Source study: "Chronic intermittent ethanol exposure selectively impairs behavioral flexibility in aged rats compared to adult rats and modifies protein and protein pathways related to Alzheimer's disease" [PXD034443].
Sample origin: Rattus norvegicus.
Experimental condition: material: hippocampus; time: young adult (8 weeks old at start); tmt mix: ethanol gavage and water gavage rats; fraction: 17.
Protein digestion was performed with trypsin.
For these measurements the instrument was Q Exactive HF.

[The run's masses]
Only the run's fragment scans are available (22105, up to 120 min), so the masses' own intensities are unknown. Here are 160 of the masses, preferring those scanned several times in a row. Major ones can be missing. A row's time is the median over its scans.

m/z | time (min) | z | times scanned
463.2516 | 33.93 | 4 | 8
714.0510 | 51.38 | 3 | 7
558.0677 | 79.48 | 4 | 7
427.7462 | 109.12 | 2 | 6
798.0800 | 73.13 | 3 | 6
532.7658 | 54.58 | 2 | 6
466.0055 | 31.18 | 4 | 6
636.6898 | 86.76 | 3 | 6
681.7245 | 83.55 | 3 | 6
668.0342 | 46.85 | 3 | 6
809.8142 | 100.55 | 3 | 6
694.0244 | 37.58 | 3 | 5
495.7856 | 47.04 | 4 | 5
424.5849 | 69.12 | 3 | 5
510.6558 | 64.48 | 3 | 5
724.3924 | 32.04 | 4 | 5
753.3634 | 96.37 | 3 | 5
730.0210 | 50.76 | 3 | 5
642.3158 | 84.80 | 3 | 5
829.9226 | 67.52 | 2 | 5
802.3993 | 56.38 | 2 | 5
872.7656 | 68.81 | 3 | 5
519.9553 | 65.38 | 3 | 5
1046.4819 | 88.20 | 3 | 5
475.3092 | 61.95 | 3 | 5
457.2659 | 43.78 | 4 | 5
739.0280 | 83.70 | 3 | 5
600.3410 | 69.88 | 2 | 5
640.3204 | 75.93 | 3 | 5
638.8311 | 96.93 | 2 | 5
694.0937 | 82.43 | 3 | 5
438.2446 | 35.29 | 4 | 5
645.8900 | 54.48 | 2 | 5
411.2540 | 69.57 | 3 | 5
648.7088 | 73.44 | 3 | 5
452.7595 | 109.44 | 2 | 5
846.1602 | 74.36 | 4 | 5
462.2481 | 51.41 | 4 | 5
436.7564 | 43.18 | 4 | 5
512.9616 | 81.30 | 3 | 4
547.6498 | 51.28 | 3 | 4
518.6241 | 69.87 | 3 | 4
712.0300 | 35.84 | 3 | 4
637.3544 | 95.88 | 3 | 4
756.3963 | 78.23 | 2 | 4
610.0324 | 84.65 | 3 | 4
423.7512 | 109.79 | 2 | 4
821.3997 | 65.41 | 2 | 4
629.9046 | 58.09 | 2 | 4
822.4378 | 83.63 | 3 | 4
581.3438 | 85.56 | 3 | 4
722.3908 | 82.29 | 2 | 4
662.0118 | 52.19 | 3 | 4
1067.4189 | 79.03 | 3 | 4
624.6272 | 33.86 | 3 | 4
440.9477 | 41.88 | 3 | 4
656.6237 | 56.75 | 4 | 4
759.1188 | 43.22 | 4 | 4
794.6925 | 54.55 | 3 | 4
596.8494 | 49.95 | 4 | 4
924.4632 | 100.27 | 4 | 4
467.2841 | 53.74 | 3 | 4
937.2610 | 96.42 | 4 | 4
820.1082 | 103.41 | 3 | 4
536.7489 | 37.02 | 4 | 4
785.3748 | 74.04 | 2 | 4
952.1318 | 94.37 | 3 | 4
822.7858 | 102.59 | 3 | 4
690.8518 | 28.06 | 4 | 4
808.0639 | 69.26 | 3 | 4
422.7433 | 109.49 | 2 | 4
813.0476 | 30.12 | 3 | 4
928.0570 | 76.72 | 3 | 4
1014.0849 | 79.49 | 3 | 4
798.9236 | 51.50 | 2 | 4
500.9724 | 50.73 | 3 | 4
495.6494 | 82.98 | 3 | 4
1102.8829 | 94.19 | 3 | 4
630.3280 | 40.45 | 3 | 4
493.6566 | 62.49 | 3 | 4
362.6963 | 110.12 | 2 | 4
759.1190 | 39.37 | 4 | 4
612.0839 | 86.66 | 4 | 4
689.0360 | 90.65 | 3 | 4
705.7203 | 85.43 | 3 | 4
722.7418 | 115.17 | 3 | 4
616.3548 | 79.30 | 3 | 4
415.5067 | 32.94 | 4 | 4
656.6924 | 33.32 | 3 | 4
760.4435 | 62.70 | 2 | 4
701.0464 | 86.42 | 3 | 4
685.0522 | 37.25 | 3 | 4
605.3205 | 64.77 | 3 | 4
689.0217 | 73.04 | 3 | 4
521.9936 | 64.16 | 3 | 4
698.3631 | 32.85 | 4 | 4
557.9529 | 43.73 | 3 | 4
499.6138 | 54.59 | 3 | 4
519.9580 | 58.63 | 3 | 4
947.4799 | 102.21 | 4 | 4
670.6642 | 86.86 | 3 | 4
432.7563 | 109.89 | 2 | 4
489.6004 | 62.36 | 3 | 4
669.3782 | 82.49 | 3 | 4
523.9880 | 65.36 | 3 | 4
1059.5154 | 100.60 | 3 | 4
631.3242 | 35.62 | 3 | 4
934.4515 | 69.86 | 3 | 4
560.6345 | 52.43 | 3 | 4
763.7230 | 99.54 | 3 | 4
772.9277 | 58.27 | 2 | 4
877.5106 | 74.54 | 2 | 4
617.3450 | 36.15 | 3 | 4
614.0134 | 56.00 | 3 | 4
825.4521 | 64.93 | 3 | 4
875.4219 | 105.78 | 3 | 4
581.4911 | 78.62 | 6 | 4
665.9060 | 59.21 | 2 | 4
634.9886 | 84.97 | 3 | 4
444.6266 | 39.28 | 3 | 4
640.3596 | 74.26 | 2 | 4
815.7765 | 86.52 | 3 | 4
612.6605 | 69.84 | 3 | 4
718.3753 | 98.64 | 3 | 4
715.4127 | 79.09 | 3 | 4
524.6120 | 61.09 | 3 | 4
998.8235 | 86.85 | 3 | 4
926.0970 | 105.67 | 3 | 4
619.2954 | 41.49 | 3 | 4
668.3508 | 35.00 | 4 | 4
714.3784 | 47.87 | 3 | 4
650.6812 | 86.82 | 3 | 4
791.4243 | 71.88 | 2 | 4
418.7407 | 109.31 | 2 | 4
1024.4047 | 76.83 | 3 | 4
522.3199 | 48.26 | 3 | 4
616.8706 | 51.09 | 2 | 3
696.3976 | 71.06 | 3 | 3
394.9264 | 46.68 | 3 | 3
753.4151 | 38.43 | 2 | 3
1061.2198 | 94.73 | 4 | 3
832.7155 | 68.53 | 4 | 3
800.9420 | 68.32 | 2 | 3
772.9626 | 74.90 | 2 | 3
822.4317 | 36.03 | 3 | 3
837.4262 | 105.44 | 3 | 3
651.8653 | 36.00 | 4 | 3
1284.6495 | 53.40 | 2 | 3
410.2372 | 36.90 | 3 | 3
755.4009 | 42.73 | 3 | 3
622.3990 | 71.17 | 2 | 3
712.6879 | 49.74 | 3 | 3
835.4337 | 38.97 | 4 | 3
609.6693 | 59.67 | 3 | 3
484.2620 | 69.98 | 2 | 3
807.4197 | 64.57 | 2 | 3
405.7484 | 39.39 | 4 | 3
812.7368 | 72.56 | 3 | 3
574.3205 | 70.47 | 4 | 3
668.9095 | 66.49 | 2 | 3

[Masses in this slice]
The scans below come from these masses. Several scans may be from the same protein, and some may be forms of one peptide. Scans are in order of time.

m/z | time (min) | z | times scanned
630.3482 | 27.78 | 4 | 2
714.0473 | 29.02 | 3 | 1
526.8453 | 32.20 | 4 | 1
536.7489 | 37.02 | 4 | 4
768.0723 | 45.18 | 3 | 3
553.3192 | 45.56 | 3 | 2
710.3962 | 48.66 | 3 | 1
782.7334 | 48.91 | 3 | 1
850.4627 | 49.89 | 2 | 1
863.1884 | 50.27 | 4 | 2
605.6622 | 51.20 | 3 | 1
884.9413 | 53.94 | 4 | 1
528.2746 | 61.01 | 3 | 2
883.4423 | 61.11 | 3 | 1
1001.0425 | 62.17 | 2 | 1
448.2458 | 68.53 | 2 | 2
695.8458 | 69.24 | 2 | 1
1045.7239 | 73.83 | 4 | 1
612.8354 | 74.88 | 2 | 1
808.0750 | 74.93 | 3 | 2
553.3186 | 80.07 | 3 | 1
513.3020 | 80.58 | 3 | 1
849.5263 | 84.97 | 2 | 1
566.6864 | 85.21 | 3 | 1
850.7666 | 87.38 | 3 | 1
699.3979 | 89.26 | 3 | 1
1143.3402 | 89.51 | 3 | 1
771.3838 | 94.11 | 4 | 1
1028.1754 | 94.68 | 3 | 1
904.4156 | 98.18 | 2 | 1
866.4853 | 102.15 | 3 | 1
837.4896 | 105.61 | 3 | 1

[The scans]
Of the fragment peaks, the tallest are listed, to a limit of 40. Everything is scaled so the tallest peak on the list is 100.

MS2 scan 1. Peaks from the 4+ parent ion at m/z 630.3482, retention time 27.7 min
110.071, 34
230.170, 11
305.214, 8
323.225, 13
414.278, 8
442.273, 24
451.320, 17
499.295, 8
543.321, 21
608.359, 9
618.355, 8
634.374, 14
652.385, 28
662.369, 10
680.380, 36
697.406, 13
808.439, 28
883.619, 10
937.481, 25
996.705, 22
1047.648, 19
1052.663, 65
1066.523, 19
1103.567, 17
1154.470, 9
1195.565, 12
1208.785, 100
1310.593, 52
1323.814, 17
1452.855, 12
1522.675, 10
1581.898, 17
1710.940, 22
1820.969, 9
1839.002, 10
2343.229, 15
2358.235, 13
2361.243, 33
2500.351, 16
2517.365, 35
Matches:
1. (tmtpro)-HTHQEEEDPDIK(tmtpro)K(tmtpro) (prob. 0.99)
Source protein: Ras-specific guanine nucleotide-releasing factor 2 (Rasgrf2, Q99JE4)
Fragment matches:
immonium H	110.071
intact tag	305.214
a1	414.278
b1	442.273
y1	451.320
b2	543.321
a3	652.385
b3-H2O	662.369
b3	680.380
b4	808.439
y2	883.619
b5	937.481
y3	996.705
b6	1066.523
b7	1195.565
y5	1208.785
b8	1310.593
y6	1323.814
y7	1452.855
b10	1522.675
y8	1581.898
y9	1710.940
y10	1839.002

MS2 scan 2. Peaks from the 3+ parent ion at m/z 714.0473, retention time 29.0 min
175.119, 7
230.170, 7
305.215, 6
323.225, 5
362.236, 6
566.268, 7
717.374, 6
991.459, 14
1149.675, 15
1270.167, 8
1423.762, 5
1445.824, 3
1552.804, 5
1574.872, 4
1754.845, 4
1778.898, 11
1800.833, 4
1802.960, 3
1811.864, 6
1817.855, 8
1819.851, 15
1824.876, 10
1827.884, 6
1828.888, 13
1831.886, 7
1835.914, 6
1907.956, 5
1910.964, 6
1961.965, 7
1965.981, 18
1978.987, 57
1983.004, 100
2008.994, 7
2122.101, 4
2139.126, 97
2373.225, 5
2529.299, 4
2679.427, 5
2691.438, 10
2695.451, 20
Matches:
1. (tmtpro)-GPEEK(tmtpro)PAQENNYR (prob. 0.99)
Source protein: Sodium-dependent phosphate transporter 2 (Slc20a2, Q63488)
Fragment matches:
y1	175.119
intact tag	305.215
b1	362.236
y4	566.268
b4	717.374
y8	991.459
b5	1149.675
y9	1423.762
b8	1445.824
y10	1552.804
b9	1574.872
y12	1778.898
b11	1802.960

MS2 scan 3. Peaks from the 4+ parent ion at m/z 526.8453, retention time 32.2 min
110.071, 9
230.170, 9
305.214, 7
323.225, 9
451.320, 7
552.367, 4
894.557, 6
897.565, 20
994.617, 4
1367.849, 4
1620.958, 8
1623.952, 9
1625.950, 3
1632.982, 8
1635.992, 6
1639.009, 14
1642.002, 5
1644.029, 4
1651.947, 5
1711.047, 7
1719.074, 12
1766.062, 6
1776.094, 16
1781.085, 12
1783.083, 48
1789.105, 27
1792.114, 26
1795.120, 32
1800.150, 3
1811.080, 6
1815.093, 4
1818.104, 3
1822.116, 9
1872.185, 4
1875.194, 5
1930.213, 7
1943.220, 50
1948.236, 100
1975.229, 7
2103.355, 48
Matches:
1. (tmtpro)-K(tmtpro)QEINK(tmtpro)K(tmtpro) (prob. 0.90)
Source protein: Nuclear receptor co-repressor 2 (Ncor2, A0A0G2JU91)
Fragment matches:
intact tag	305.214
y1	451.320
b3	994.617
y6	1367.849

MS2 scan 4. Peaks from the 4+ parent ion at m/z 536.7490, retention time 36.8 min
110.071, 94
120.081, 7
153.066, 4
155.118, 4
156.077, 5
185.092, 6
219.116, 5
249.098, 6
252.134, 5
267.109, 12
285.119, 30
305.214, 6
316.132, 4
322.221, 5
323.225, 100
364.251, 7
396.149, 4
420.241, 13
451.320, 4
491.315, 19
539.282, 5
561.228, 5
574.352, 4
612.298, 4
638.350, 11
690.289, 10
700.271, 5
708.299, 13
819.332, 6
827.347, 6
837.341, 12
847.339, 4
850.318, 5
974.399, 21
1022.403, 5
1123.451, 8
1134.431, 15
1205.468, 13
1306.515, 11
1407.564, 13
Matches:
1. (tmtpro)-VSM(ox)VTTAC(cam)HEFFEHE (prob. 0.99)
Source protein: Protein S100-B (S100b, P04631)
Fragment matches:
immonium H	110.071
immonium F	120.081
y2-H2O	267.109
y2	285.119
intact tag	305.214
y3-H2O	396.149
b2	491.315
y4	561.228
b3-CH4SO	574.352
b3	638.350
y5-H2O	690.289
y5	708.299
y6-H2O	819.332
y6	837.341
y7	974.399
y8	1134.431
y9	1205.468
y10	1306.515
y11	1407.564

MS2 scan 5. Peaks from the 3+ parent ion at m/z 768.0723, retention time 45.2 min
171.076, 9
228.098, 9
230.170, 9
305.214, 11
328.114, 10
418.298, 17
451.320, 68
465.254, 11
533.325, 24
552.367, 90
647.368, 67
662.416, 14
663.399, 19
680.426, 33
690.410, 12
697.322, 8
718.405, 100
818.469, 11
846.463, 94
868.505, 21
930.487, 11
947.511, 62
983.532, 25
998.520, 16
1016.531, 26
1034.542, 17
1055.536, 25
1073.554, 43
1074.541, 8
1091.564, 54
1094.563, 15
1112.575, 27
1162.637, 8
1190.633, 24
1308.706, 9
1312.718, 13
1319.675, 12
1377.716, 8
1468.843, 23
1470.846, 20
Matches:
1. (tmtpro)-LDNAQTSGVEDTSQTK(tmtpro) (prob. 0.99)
Source protein: Remodeling and spacing factor 1 (Rsf1, D3ZGQ8)
Fragment matches:
intact tag	305.214
b1	418.298
y1	451.320
b2	533.325
y2	552.367
b3	647.368
y3-H2O	662.416
y3-NH3	663.399
y3	680.426
a4	690.410
b4	718.405
a5	818.469
b5	846.463
y5	868.505
b6-NH3	930.487
b6	947.511
y6	983.532
b7-H2O	1016.531
b7	1034.542
b8-H2O	1073.554
b8-NH3	1074.541
b8	1091.564
y7-H2O	1094.563
y7	1112.575
a9	1162.637
b9	1190.633
b10	1319.675

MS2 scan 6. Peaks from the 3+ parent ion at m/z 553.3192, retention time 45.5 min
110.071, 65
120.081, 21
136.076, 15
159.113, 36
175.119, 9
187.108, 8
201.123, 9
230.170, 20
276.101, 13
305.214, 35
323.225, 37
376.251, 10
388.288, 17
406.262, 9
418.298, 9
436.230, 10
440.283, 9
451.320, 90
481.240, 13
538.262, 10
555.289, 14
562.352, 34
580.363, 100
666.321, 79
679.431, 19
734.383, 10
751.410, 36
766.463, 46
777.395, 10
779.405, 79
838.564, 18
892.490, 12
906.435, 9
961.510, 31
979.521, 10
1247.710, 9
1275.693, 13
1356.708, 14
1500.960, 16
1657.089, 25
Matches:
1. TELHGQLISVEK(tmtpro) (prob. 0.99)
Source protein: SAFB-like transcription modulator (Sltm, A0A0G2K904)
Fragment matches:
immonium H	110.071
int(SV-CO)	159.113
int(SV)	187.108
int(IS)	201.123
intact tag	305.214
int(LHGQ)	436.230
y1	451.320
b4	481.240
b5	538.262
y2-H2O	562.352
y2	580.363
b6	666.321
y3	679.431
a7	751.410
y4	766.463
b7	779.405
b8	892.490
b9-H2O	961.510
b9	979.521

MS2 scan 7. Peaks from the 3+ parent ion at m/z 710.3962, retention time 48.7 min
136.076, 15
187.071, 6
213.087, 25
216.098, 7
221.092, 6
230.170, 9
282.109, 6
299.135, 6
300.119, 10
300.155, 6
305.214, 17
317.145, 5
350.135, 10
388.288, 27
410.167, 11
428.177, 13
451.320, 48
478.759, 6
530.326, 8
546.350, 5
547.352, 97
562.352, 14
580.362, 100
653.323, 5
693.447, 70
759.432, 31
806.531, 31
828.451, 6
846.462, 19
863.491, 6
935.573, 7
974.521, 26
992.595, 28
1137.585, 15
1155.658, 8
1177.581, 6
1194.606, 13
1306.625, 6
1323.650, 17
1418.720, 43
Matches:
1. K(tmtpro)NPDSQYGELIEK(tmtpro) (prob. 0.80)
2. (tmtpro)-KNPDSQYGELIEK(tmtpro) (prob. 0.20)
Source protein: UMP-CMP kinase (Cmpk1, Q4KM73)
Fragment matches, taking the likeliest candidate:
immonium Y	136.076
int(GE)	187.071
int(PD)	213.087
int(SQ)	216.098
int(YG)	221.092
int(PDS-H2O)	282.109
int(PDS)	300.119
int(GEL)	300.155
intact tag	305.214
int(YGE)	350.135
int(PDSQ)	428.177
y1	451.320
b6-H2O 2+	478.759
b2-NH3	530.326
b2	547.352
y2-H2O	562.352
y2	580.362
b9-H2O 2+	653.323
y3	693.447
b4	759.432
y4	806.531
b5-H2O	828.451
b5	846.462
y5	935.573
b6	974.521
y6	992.595
b7	1137.585
y7	1155.658
b8-NH3	1177.581
b8	1194.606
b9-NH3	1306.625
b9	1323.650
b10-H2O	1418.720

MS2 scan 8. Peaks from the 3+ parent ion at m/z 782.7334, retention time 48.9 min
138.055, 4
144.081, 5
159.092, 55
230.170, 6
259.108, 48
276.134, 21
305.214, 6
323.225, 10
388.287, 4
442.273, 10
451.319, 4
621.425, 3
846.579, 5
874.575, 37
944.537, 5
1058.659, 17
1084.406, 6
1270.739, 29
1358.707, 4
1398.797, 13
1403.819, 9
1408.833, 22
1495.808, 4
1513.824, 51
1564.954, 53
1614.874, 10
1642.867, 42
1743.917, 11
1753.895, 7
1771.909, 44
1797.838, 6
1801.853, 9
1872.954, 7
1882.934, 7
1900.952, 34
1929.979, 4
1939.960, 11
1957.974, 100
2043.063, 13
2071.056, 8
Matches:
1. (tmtpro)-HK(tmtpro)PSPDQDEEEGIWA (prob. 0.99)
Source protein: ELKS/Rab6-interacting/CAST family member 1 (Erc1, Q811U3)
Fragment matches:
immonium W	159.092
y2	276.134
intact tag	305.214
b1	442.273
a2	846.579
b2	874.575
b4	1058.659
b6	1270.739
b7	1398.797
b8-H2O	1495.808
b8	1513.824
a9	1614.874
b9	1642.867
a10	1743.917
b10-H2O	1753.895
b10	1771.909
a11	1872.954
b11-H2O	1882.934
b11	1900.952
a12	1929.979
b12-H2O	1939.960
b12	1957.974
a13	2043.063
b13	2071.056

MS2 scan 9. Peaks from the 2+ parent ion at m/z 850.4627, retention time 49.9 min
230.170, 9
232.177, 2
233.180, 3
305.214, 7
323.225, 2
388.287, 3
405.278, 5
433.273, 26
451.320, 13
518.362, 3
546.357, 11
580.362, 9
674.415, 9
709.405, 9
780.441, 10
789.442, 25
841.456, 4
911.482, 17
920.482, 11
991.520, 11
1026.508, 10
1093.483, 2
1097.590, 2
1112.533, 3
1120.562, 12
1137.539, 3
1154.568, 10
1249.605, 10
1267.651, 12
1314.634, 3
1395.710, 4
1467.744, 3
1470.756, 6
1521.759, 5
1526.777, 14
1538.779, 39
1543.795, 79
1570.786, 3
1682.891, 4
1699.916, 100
Matches:
1. (tmtpro)-QIQDMAEEK(tmtpro) (prob. 0.99)
Source protein: ELKS/Rab6-interacting/CAST family member 1 (Erc1, Q811U3)
Fragment matches:
intact tag	305.214
a1	405.278
b1	433.273
y1	451.320
a2	518.362
b2	546.357
y2	580.362
b3	674.415
y3	709.405
y4	780.441
b4	789.442
p-H2O 2+	841.456
y5	911.482
b5	920.482
b6	991.520
y6	1026.508
b7	1120.562
y7-NH3	1137.539
y7	1154.568
b8	1249.605
y8	1267.651
p	1699.916

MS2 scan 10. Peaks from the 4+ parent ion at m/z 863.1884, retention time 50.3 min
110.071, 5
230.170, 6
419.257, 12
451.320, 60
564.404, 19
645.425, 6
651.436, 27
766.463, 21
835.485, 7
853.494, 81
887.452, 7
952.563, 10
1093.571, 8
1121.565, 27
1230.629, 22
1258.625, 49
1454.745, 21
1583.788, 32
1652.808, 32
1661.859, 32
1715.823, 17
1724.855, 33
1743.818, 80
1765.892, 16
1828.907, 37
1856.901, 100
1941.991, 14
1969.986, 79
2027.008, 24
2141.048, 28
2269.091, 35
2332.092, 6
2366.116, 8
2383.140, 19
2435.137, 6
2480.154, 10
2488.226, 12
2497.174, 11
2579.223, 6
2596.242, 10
Matches:
1. (tmtpro)-NPEGQGPHHPVEC(cam)LIGNENNVSDSIK(tmtpro) (prob. 0.99)
Source protein: Cordon-bleu WH2 repeat protein-like 1 (Cobll1, A0ABK0LX00)
Fragment matches:
immonium H	110.071
b1	419.257
y1	451.320
y2	564.404
y3	651.436
y4	766.463
y5-H2O	835.485
y5	853.494
b6	887.452
y6	952.563
a8	1093.571
b8	1121.565
a9	1230.629
b9	1258.625
b11	1454.745
b12	1583.788
a13	1715.823
b13	1743.818
a14	1828.907
b14	1856.901
a15	1941.991
b15	1969.986
b16	2027.008
b17	2141.048
b19-H2O	2366.116
b20-H2O	2480.154
b21-H2O	2579.223

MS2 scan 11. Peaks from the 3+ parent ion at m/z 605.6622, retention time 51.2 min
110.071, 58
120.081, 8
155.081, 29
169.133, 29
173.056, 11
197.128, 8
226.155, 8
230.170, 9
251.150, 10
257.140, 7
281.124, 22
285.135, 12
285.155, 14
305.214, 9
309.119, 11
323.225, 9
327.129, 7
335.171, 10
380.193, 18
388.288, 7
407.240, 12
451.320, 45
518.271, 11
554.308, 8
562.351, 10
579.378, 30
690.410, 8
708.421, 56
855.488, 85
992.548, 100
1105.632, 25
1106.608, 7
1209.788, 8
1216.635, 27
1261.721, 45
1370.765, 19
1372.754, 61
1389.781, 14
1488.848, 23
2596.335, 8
Matches:
1. GDGPVQGVIHFEQK(tmtpro) (prob. 0.99)
Source protein: Superoxide dismutase [Cu-Zn] (Sod1, P07632)
Fragment matches:
immonium H	110.071
immonium F	120.081
int(GP)	155.081
int(PV-CO)	169.133
b2	173.056
int(PV)	197.128
int(IH)	251.150
int(HF-CO)	257.140
int(HF)	285.135
int(VQG)	285.155
intact tag	305.214
b4-H2O	309.119
b4	327.129
int(GVIH)	407.240
y1	451.320
y2-NH3	562.351
y2	579.378
y3-H2O	690.410
y3	708.421
y4	855.488
y5	992.548
y6	1105.632
y8	1261.721
y9-NH3	1372.754
y9	1389.781
y10	1488.848

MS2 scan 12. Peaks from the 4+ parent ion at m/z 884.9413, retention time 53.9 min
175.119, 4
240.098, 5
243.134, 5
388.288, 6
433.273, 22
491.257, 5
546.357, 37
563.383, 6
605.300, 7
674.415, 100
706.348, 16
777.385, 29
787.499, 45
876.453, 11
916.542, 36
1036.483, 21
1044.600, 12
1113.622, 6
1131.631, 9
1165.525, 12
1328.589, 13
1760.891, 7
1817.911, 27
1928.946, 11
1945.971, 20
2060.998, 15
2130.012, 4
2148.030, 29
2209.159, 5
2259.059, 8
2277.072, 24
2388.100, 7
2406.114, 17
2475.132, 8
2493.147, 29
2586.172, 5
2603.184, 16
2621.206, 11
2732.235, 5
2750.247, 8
Matches:
1. (tmtpro)-GALQIEQSEESDQGK(tmtpro)YEC(cam)VATNSAGTR (prob. 0.99)
Source protein: protein-tyrosine-phosphatase (Ptprd, A0A8I6A6R5)
Fragment matches:
y1	175.119
int(IE)	243.134
b2	433.273
y5	491.257
b3	546.357
y6	605.300
b4	674.415
y7	706.348
y8	777.385
b5	787.499
y9	876.453
b6	916.542
y10	1036.483
b7	1044.600
b8-H2O	1113.622
b8	1131.631
y11	1165.525
y12	1328.589
y13	1760.891
y14	1817.911
y15-NH3	1928.946
y15	1945.971
y16	2060.998
y17-H2O	2130.012
y17	2148.030
b15	2209.159
y18-H2O	2259.059
y18	2277.072
y19-H2O	2388.100
y19	2406.114
y20-H2O	2475.132
y20	2493.147
y21-H2O	2603.184
y21	2621.206
y22-H2O	2732.235
y22	2750.247

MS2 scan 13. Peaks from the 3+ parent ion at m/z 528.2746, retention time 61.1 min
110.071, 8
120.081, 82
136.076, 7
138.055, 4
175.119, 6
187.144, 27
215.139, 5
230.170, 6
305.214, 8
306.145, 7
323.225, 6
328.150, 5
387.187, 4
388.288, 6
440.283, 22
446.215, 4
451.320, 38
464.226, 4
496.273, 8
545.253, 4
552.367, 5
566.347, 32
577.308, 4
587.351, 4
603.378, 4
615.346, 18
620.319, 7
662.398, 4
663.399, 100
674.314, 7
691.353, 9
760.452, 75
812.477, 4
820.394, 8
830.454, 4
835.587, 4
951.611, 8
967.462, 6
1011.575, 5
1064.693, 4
Matches: not identified

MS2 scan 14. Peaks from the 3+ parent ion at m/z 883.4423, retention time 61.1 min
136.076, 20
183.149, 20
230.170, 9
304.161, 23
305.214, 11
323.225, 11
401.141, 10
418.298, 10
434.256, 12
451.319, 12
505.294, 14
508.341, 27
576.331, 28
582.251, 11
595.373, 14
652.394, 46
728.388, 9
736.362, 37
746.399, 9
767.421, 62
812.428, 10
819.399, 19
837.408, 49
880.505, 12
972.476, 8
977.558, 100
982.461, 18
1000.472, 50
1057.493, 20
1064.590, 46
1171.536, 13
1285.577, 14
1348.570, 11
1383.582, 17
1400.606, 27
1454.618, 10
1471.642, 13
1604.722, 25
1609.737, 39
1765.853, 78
Matches:
1. (tmtpro)-EAAC(cam)TYGNNDALSPIDGSGK(tmtpro) (prob. 0.99)
Source protein: Cordon-bleu WH2 repeat protein-like 1 (Cobll1, A0ABK0LX00)
Fragment matches:
immonium Y	136.076
intact tag	305.214
int(GNND)	401.141
b1	434.256
y1	451.319
b2	505.294
y2	508.341
b3	576.331
y3	595.373
y4	652.394
b4	736.362
y5	767.421
b5-H2O	819.399
b5	837.408
y6	880.505
a6	972.476
y7	977.558
b6-H2O	982.461
b6	1000.472
b7	1057.493
y8	1064.590
b8	1171.536
b9	1285.577
b10-NH3	1383.582
b10	1400.606
b11-NH3	1454.618
b11	1471.642

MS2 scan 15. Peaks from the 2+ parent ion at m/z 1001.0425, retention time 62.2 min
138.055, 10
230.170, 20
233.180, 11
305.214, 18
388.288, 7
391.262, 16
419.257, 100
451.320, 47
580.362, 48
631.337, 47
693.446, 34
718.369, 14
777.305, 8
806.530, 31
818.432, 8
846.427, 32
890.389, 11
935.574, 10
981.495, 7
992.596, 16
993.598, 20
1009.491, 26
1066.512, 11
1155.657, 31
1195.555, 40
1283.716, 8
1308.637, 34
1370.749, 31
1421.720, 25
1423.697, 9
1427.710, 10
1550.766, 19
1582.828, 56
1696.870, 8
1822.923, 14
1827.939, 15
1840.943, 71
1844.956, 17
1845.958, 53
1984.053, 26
Matches:
1. (tmtpro)-NPDSQYGELIEK(tmtpro) (prob. 0.99)
Source protein: UMP-CMP kinase (Cmpk1, Q4KM73)
Fragment matches:
intact tag	305.214
a1	391.262
b1	419.257
y1	451.320
y2	580.362
b3	631.337
y3	693.446
b4	718.369
y4	806.530
a5	818.432
b5	846.427
y5	935.574
a6	981.495
y6	992.596
y6 iso1	993.598
b6	1009.491
b7	1066.512
y7	1155.657
b8	1195.555
y8	1283.716
b9	1308.637
y9	1370.749
b10	1421.720
b11	1550.766
y11	1582.828

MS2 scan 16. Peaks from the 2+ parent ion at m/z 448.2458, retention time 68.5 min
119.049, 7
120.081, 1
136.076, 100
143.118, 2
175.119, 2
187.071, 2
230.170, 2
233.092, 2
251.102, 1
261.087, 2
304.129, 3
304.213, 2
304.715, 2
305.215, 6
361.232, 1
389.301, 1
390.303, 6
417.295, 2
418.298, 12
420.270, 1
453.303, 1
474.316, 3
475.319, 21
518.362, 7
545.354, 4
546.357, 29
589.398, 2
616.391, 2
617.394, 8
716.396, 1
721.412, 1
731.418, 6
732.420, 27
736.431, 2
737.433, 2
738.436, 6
Matches: unassigned

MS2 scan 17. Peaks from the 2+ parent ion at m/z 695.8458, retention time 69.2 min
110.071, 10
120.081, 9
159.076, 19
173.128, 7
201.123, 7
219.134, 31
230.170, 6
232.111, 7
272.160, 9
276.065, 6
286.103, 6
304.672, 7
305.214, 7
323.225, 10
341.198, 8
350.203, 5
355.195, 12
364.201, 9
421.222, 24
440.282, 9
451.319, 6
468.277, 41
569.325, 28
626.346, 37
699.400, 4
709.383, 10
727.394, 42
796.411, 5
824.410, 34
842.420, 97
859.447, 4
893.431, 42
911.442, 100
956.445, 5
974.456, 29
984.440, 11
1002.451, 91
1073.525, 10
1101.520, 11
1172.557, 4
Matches:
1. (tmtpro)-YTGTDC(cam)VASL (prob. 0.99)
Source protein: YjeF N-terminal domain containing 3 (Yjefn3, F1M695)
Fragment matches:
int(TG)	159.076
y2-H2O	201.123
y2	219.134
y3-H2O	272.160
int(DC(cam))	276.065
intact tag	305.214
a1	440.282
b1	468.277
b2	569.325
b3	626.346
a4	699.400
b4-H2O	709.383
b4	727.394
b5-H2O	824.410
b5	842.420
a6	974.456
b6-H2O	984.440
b6	1002.451
a7	1073.525
b7	1101.520
b8	1172.557

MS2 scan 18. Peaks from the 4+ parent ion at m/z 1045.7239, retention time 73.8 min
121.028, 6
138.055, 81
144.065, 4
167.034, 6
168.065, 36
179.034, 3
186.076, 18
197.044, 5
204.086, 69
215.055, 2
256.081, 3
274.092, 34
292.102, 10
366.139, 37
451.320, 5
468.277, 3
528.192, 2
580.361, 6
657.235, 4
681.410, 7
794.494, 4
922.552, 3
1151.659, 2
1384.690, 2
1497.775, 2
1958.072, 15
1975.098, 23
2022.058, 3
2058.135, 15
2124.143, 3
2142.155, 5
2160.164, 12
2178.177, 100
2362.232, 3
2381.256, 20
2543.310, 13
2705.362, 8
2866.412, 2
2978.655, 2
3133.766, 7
Matches:
1. (tmtpro)-YLN(HexNAc4Hex5NeuAc2)ETQQLTEK(tmtpro) (prob. 0.90)
Source protein: Murinoglobulin-1 (Mug1, Q03626) (or a close relative)
Fragment matches:
HexNAc fragment oxonium	138.055
HexNAc fragment oxonium	144.065
HexNAc-2H2O oxonium	168.065
HexNAc-H2O oxonium	186.076
HexNAc oxonium	204.086
NeuAc-H2O oxonium	274.092
NeuAc oxonium	292.102
HexHexNAc oxonium	366.139
y1	451.320
b1	468.277
Hex2HexNAc oxonium	528.192
y2	580.361
HexHexNAcNeuAc oxonium	657.235
y3	681.410
y4	794.494
y5	922.552
y7	1151.659
Y0	1975.098
Y1	2178.177
Y2	2381.256
Y3	2543.310
Y4	2705.362

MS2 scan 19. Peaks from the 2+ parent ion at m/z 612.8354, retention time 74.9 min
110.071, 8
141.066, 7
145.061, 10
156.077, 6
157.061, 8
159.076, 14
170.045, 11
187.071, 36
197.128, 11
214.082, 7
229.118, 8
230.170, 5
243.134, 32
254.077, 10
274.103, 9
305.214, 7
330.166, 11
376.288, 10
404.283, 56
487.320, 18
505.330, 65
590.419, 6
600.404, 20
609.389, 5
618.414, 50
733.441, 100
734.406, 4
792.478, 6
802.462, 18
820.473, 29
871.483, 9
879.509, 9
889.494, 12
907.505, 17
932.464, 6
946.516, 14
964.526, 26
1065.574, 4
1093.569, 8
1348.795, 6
Matches:
1. (tmtpro)-VTLDSSGEL (prob. 0.99)
Source protein: Endonuclease domain containing 1 (Endod1, D3ZIP8)
Fragment matches:
int(SG)	145.061
int(GE-CO)	159.076
int(GE)	187.071
int(LD)	229.118
y2-H2O	243.134
int(SGE)	274.103
intact tag	305.214
int(TLD)	330.166
a1	376.288
b1	404.283
b2-H2O	487.320
b2	505.330
a3	590.419
b3-H2O	600.404
b3	618.414
b4	733.441
a5	792.478
b5-H2O	802.462
b5	820.473
a6	879.509
b6-H2O	889.494
b6	907.505
b7-H2O	946.516
b7	964.526
a8	1065.574
b8	1093.569

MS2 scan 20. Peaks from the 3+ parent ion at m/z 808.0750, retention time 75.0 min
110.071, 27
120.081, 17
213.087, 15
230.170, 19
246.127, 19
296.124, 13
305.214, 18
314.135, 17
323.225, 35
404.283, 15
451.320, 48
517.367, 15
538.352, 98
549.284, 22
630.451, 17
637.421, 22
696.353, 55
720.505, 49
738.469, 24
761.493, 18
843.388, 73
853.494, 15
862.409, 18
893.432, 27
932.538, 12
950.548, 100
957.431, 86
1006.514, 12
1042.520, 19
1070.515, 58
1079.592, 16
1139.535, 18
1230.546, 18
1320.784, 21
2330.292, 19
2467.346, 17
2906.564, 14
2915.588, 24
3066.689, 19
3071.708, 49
Matches:
1. (tmtpro)-EDFM(ox)NIC(cam)IEPDTVSK(tmtpro) (prob. 0.99)
Source protein: Acylglycerol kinase, mitochondrial (Agk, D3Z9L0)
Fragment matches:
immonium F	120.081
int(PD)	213.087
int(PDT-H2O)	296.124
intact tag	305.214
int(PDT)	314.135
y1	451.320
y2	538.352
b2	549.284
y3	637.421
b3	696.353
y4	738.469
b4	843.388
y5	853.494
b5-CH4SO	893.432
y6-H2O	932.538
y6	950.548
b5	957.431
b6-CH4SO	1006.514
a6	1042.520
b6	1070.515
y7	1079.592
b7	1230.546

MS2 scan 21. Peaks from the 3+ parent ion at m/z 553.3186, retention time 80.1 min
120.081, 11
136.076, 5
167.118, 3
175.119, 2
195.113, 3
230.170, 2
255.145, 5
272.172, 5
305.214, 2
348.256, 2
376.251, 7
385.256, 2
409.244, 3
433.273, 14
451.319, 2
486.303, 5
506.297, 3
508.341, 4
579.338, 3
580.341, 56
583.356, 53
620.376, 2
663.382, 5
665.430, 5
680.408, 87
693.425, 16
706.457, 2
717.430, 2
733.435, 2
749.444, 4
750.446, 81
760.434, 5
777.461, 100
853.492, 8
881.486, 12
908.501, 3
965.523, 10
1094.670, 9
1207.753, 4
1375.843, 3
Matches:
1. (tmtpro)-AGFIGMPPPTLPR (prob. 0.99)
Source protein: Rho guanine nucleotide exchange factor 2 (Arhgef2, Q5FVC2)
Fragment matches:
immonium F	120.081
int(PP-CO)	167.118
y1	175.119
int(PP)	195.113
y2-NH3	255.145
y2	272.172
intact tag	305.214
a1	348.256
b1	376.251
y3	385.256
int(PPTL)	409.244
b2	433.273
y4	486.303
int(PPPTL)	506.297
b3	580.341
y5	583.356
y6-NH3	663.382
a4	665.430
y6	680.408
b4	693.425
b5	750.446
y7-NH3	760.434
y7	777.461
a6	853.492
b6	881.486
y8	908.501
y9	965.523

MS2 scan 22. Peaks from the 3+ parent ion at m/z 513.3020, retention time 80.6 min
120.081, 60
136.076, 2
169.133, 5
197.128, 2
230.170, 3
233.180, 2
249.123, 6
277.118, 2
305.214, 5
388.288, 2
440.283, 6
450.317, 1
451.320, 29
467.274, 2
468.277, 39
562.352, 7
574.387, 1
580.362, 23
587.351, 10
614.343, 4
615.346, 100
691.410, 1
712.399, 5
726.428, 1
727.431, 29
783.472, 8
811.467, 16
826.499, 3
Matches:
1. (tmtpro)-YFPVFEK(tmtpro) (prob. 0.99)
Source protein: Glutathione S-transferase alpha-4 (Gsta4, P14942)
Fragment matches:
immonium F	120.081
immonium Y	136.076
int(PV-CO)	169.133
int(PV)	197.128
int(FE-CO)	249.123
int(FE)	277.118
intact tag	305.214
a1	440.283
y1	451.320
b1	468.277
y2-H2O	562.352
y2	580.362
a2	587.351
b2	615.346
b3	712.399
y3	727.431
a4	783.472
b4	811.467
y4	826.499

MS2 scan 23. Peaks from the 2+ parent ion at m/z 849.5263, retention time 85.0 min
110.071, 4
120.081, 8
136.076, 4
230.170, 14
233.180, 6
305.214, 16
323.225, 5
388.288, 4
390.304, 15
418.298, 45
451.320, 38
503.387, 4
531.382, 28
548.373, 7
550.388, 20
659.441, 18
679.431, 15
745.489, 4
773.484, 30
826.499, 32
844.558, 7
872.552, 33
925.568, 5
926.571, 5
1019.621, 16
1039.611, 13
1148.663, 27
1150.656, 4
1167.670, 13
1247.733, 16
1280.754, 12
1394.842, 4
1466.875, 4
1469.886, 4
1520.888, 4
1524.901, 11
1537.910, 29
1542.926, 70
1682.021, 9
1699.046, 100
Matches:
1. (tmtpro)-LIQNVFEVK(tmtpro) (prob. 0.99)
Source protein: Exocyst complex component 5 (Exoc5, P97878)
Fragment matches:
immonium F	120.081
intact tag	305.214
a1	390.304
b1	418.298
y1	451.320
a2	503.387
b2	531.382
y2	550.388
b3	659.441
y3	679.431
a4	745.489
b4	773.484
y4	826.499
a5	844.558
b5	872.552
y5	925.568
y5 iso1	926.571
b6	1019.621
y6	1039.611
b7	1148.663
y7	1167.670
b8	1247.733
y8	1280.754

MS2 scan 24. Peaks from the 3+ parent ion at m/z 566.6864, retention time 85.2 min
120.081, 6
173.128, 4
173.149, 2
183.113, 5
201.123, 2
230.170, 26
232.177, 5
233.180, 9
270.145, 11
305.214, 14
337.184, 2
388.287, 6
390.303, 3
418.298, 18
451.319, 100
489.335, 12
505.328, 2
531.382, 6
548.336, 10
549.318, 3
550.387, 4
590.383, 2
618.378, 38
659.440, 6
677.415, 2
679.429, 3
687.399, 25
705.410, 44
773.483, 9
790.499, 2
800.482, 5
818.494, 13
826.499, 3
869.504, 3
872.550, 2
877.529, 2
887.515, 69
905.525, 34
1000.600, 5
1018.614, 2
Same neutral mass as scan 23, at another charge and at about the same time. The peaks in common include that scan's b2, b3, b4, b5, y1, y2, y3 and y4.
Matches:
1. (tmtpro)-LIQNVFEVK(tmtpro) (prob. 0.99)
Source protein: Exocyst complex component 5 (Exoc5, P97878)
Fragment matches:
immonium F	120.081
intact tag	305.214
a1	390.303
b1	418.298
y1	451.319
b2	531.382
y2	550.387
b3	659.440
y3	679.429
b4	773.483
y4	826.499
b5	872.550

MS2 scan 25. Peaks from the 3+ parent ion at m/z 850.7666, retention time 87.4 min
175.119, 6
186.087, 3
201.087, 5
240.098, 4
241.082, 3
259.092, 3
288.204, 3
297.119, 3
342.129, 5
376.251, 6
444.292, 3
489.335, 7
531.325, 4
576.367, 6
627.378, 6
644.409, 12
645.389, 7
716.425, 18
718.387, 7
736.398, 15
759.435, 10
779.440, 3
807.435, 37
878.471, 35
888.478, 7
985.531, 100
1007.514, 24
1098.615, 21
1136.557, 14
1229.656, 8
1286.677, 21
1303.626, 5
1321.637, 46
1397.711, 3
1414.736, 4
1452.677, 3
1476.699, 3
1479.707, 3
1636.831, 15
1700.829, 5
Matches:
1. (tmtpro)-ALSC(cam)AAEEQGMLPEDLSGVIR (prob. 0.99)
Source protein: Guanine nucleotide-binding protein G(i) subunit alpha-2 (Gnai2, P04897)
Fragment matches:
y1	175.119
int(QG)	186.087
int(AE)	201.087
int(EE-H2O)	241.082
int(EE)	259.092
y2	288.204
int(PED)	342.129
b1	376.251
y4	444.292
b2	489.335
y5	531.325
b3	576.367
y6-NH3	627.378
y6	644.409
b4-H2O	718.387
b4	736.398
y7	759.435
a5	779.440
b5	807.435
b6	878.471
y8	888.478
y9	985.531
b7	1007.514
y10	1098.615
b8	1136.557
y11	1229.656
y12	1286.677
b10-H2O	1303.626
b10	1321.637
y13-NH3	1397.711
y13	1414.736
b11	1452.677

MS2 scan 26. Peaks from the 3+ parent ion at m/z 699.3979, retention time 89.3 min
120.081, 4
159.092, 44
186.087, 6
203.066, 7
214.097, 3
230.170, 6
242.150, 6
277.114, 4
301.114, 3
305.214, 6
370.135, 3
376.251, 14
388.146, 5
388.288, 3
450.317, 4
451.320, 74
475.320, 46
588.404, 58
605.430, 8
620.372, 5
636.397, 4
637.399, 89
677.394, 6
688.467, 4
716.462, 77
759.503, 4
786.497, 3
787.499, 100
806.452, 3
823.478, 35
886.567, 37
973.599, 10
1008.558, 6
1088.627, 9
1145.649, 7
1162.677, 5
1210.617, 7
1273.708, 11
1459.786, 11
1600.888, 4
Matches:
1. (tmtpro)-AVLQAVSDGQWWK(tmtpro) (prob. 0.99)
Source protein: NBAS subunit of NRZ tethering complex (Nbas, F1M0U5)
Fragment matches:
immonium W	159.092
int(GQ)	186.087
int(SD)	203.066
int(LQ)	242.150
int(DGQ)	301.114
intact tag	305.214
b1	376.251
int(SDGQ)	388.146
y1	451.320
b2	475.320
b3	588.404
y2-NH3	620.372
y2	637.399
a4	688.467
b4	716.462
a5	759.503
b5	787.499
y3-NH3	806.452
y3	823.478
b6	886.567
b7	973.599
y5	1008.558
b8	1088.627
b9	1145.649
y7	1210.617
b10	1273.708
b11	1459.786

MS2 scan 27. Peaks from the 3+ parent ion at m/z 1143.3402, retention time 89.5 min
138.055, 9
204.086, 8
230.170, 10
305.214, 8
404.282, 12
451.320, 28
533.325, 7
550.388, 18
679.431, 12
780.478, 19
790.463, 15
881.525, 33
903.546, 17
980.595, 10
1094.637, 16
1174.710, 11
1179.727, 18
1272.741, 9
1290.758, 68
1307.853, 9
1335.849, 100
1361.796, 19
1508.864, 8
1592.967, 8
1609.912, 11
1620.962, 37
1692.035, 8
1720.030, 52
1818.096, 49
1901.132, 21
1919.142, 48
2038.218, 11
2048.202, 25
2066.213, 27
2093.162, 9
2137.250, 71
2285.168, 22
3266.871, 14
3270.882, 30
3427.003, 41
Matches:
1. (tmtpro)-VETGVLK(tmtpro)PGMVVTFAPVNVTTEVK(tmtpro) (prob. 0.99)
Source protein: Elongation factor 1-alpha 1 (Eef1a1, P62630)
Fragment matches:
intact tag	305.214
b1	404.282
y1	451.320
b2	533.325
y2	550.388
y3	679.431
y4	780.478
b5	790.463
y5	881.525
b6	903.546
y6	980.595
y7	1094.637
y9-H2O	1272.741
y9	1290.758
a7	1307.853
b7	1335.849
y10	1361.796
y11	1508.864
a10	1592.967
y12	1609.912
b10	1620.962
a11	1692.035
b11	1720.030
y17	2093.162

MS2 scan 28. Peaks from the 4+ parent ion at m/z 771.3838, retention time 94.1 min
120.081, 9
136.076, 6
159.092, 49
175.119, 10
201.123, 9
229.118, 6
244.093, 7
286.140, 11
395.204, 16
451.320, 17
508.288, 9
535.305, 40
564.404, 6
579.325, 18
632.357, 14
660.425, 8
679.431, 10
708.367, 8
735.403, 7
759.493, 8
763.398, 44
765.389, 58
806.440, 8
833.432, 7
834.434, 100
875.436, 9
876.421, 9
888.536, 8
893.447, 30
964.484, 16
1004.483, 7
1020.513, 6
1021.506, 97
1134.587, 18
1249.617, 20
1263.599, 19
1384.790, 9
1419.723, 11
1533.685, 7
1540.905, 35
Matches:
1. (tmtpro)-TEPMAWNETADLGLDIGAQGEALGYR (prob. 0.99)
Source protein: Catenin beta-1 (Ctnnb1, Q9WU82)
Fragment matches:
immonium Y	136.076
immonium W	159.092
y1	175.119
int(DL-CO)	201.123
int(DL)	229.118
int(NE)	244.093
int(DLG)	286.140
y3	395.204
y4	508.288
b2	535.305
y5	579.325
b3	632.357
y6	708.367
a4	735.403
b4	763.398
y7	765.389
a5	806.440
b5	834.434
y8-H2O	875.436
y8-NH3	876.421
y8	893.447
y9	964.484
y10-NH3	1004.483
b6	1020.513
y10	1021.506
y11	1134.587
y12	1249.617
b8	1263.599
y14	1419.723
b11-NH3	1533.685
Apparently also in the isolation window: (tmtpro)-LELVESLDSDEVDLK(tmtpro), charge 3, m/z 771.43; its peaks: y1 451.320, y2 564.404, b3 660.425, y3 679.431, b4 759.493, b5 888.536

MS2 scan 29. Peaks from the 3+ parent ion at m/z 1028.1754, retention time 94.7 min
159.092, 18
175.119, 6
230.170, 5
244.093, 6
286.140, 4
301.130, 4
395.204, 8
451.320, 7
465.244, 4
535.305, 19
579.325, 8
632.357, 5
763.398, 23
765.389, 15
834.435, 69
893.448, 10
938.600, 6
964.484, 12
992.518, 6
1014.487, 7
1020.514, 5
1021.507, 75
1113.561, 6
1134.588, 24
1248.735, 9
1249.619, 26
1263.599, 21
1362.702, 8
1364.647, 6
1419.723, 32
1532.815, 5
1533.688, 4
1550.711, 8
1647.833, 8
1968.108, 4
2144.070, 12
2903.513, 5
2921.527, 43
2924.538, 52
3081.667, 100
Same neutral mass as scan 28, at another charge. The peaks in common include that scan's y5, y7, y8, y9, y10, y11, y12 and y14.
Matches:
1. (tmtpro)-TEPMAWNETADLGLDIGAQGEALGYR (prob. 0.99)
Source protein: Catenin beta-1 (Ctnnb1, Q9WU82)
Fragment matches:
immonium W	159.092
y1	175.119
int(NE)	244.093
int(DLG)	286.140
int(WN)	301.130
y3	395.204
b2	535.305
y5	579.325
b3	632.357
b4	763.398
y7	765.389
b5	834.435
y8	893.448
y9	964.484
a6	992.518
b6	1020.514
y10	1021.507
y11	1134.588
y12	1249.619
b8	1263.599
y13	1362.702
b9	1364.647
y14	1419.723
y15	1532.815
b11-NH3	1533.688
b11	1550.711
y16	1647.833

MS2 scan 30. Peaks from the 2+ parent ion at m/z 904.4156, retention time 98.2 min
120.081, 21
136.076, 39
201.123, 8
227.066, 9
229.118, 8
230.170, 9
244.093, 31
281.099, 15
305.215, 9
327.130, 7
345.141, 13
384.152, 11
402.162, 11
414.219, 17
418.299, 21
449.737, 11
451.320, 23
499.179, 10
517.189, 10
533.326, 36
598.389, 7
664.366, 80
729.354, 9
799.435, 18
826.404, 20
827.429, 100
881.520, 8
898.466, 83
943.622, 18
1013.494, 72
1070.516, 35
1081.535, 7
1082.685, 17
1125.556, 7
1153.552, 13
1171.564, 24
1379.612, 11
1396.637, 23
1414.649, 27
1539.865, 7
Matches:
1. (tmtpro)-IDMYADGTQDLMM (prob. 0.99)
Source protein: Glutathione S-transferase alpha-4 (Gsta4, P14942)
Fragment matches:
immonium Y	136.076
int(DL-CO)	201.123
int(DL)	229.118
int(QD)	244.093
y2	281.099
intact tag	305.215
int(TQD-H2O)	327.130
int(TQD)	345.141
int(DGTQ)	402.162
b1	418.299
b2	533.326
b3	664.366
a4	799.435
b4	827.429
b5	898.466
b6	1013.494
b7	1070.516
b8-H2O	1153.552
b8	1171.564
b10-H2O	1396.637
b10	1414.649

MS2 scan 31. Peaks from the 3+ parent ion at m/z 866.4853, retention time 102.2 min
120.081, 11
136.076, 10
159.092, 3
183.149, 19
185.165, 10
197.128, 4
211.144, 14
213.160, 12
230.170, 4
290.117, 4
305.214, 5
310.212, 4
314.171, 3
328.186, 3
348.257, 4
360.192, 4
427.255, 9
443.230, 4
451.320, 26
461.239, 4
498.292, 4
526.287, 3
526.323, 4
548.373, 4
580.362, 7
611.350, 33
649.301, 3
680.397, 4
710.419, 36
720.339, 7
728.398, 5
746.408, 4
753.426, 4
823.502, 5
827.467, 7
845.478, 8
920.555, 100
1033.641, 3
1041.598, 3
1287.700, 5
Matches:
1. VLVDVATFPVYTMGAIPIVC(cam)K(tmtpro) (prob. 0.99)
Source protein: Endonuclease domain containing 1 (Endod1, D3ZIP8)
Fragment matches:
immonium F	120.081
immonium Y	136.076
int(IP-CO)	183.149
a2	185.165
int(PV)	197.128
int(IP)	211.144
b2	213.160
int(TMG)	290.117
intact tag	305.214
int(PIV)	310.212
int(VDV)	314.171
int(LVD)	328.186
int(PVY)	360.192
b4	427.255
y1	451.320
int(PVYT)	461.239
b5	526.323
y2	611.350
int(PVYTMG)	649.301
b7-H2O	680.397
y3	710.419
y4	823.502
b8-H2O	827.467
b8	845.478
y5	920.555
y6	1033.641
b10	1041.598
b12-H2O	1287.700

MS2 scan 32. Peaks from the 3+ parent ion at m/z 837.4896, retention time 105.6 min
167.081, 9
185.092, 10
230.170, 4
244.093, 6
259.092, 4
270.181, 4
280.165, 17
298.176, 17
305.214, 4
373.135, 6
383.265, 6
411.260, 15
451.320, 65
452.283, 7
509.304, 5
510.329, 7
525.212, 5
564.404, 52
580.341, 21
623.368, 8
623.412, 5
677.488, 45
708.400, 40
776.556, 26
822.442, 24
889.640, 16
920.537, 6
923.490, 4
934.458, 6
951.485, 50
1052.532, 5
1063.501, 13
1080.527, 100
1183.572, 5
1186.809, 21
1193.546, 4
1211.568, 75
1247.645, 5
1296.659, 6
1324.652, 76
Matches:
1. (tmtpro)-FGAQNEEMLPSILVLLK(tmtpro) (prob. 0.99)
Source protein: Coatomer subunit gamma-1 (Copg1, Q4AEF8)
Fragment matches:
int(PS-H2O)	167.081
int(PS)	185.092
int(NE)	244.093
int(EE)	259.092
int(LPS-H2O)	280.165
int(LPS)	298.176
intact tag	305.214
int(NEE)	373.135
int(LPSI)	411.260
y1	451.320
b1	452.283
b2	509.304
int(PSILV)	510.329
y2	564.404
b3	580.341
int(PSILVL)	623.412
y3	677.488
b4	708.400
y4	776.556
b5	822.442
y5	889.640
a6	923.490
b6-NH3	934.458
b6	951.485
a7	1052.532
b7-NH3	1063.501
b7	1080.527
a8	1183.572
y8	1186.809
b8	1211.568
a9	1296.659
b9	1324.652

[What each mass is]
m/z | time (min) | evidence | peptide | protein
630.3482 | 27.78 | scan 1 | (tmtpro)-HTHQEEEDPDIK(tmtpro)K(tmtpro) | Rasgrf2
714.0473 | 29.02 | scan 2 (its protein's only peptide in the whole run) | (tmtpro)-GPEEK(tmtpro)PAQENNYR | Slc20a2 (rests on one peptide)
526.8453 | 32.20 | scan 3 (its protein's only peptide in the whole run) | (tmtpro)-K(tmtpro)QEINK(tmtpro)K(tmtpro) | Ncor2 (rests on one peptide)
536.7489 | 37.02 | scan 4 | (tmtpro)-VSM(ox)VTTAC(cam)HEFFEHE | S100b
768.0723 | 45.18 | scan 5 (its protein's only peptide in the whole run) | (tmtpro)-LDNAQTSGVEDTSQTK(tmtpro) | Rsf1 (rests on one peptide)
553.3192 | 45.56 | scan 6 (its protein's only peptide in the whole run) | TELHGQLISVEK(tmtpro) | Sltm (rests on one peptide)
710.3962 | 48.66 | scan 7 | K(tmtpro)NPDSQYGELIEK(tmtpro) (site uncertain) | Cmpk1
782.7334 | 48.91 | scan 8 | (tmtpro)-HK(tmtpro)PSPDQDEEEGIWA | Erc1
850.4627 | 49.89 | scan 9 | (tmtpro)-QIQDMAEEK(tmtpro) | Erc1
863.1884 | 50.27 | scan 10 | (tmtpro)-NPEGQGPHHPVEC(cam)LIGNENNVSDSIK(tmtpro) | Cobll1
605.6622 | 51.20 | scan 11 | GDGPVQGVIHFEQK(tmtpro) | Sod1
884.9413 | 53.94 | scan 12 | (tmtpro)-GALQIEQSEESDQGK(tmtpro)YEC(cam)VATNSAGTR | Ptprd
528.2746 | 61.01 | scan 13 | unknown | -
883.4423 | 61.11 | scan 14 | (tmtpro)-EAAC(cam)TYGNNDALSPIDGSGK(tmtpro) | Cobll1
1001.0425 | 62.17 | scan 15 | (tmtpro)-NPDSQYGELIEK(tmtpro) | Cmpk1
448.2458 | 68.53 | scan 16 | unknown | -
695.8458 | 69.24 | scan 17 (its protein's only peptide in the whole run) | (tmtpro)-YTGTDC(cam)VASL | Yjefn3 (rests on one peptide)
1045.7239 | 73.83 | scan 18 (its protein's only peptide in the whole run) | (tmtpro)-YLN(HexNAc4Hex5NeuAc2)ETQQLTEK(tmtpro) | Mug1 (or a close relative) (rests on one peptide)
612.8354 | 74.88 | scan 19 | (tmtpro)-VTLDSSGEL | Endod1
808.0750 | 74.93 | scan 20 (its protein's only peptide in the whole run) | (tmtpro)-EDFM(ox)NIC(cam)IEPDTVSK(tmtpro) | Agk (rests on one peptide)
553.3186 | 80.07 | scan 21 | (tmtpro)-AGFIGMPPPTLPR | Arhgef2
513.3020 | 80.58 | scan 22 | (tmtpro)-YFPVFEK(tmtpro) | Gsta4
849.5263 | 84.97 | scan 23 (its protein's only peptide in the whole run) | (tmtpro)-LIQNVFEVK(tmtpro) | Exoc5 (rests on one peptide)
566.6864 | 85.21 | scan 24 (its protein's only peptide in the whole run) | (tmtpro)-LIQNVFEVK(tmtpro) | Exoc5 (rests on one peptide)
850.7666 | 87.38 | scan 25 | (tmtpro)-ALSC(cam)AAEEQGMLPEDLSGVIR | Gnai2
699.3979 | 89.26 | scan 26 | (tmtpro)-AVLQAVSDGQWWK(tmtpro) | Nbas
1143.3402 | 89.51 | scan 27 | (tmtpro)-VETGVLK(tmtpro)PGMVVTFAPVNVTTEVK(tmtpro) | Eef1a1
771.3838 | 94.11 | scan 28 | (tmtpro)-TEPMAWNETADLGLDIGAQGEALGYR | Ctnnb1
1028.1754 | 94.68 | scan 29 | (tmtpro)-TEPMAWNETADLGLDIGAQGEALGYR | Ctnnb1
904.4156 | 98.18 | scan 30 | (tmtpro)-IDMYADGTQDLMM | Gsta4
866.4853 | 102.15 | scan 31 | VLVDVATFPVYTMGAIPIVC(cam)K(tmtpro) | Endod1
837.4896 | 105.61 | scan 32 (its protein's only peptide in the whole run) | (tmtpro)-FGAQNEEMLPSILVLLK(tmtpro) | Copg1 (rests on one peptide)

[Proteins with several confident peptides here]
- Scans 7 and 15: 2 peptides of UMP-CMP kinase (Cmpk1, Q4KM73). These scans cover residues 43-55 of its 196 residues.
- Scans 8 and 9: 2 peptides of ELKS/Rab6-interacting/CAST family member 1 (Erc1, Q811U3). These scans cover residues 516-524 and 934-948 of its 948 residues.
- Scans 10 and 14: 2 peptides of Cordon-bleu WH2 repeat protein-like 1 (Cobll1, A0ABK0LX00). These scans cover residues 553-578 and 746-765 of its 1310 residues.
- Scans 19 and 31: 2 peptides of Endonuclease domain containing 1 (Endod1, D3ZIP8). These scans cover residues 433-453 and 492-500 of its 500 residues.
- Scans 22 and 30: 2 peptides of Glutathione S-transferase alpha-4 (Gsta4, P14942). These scans cover residues 92-104 and 132-138 of its 222 residues.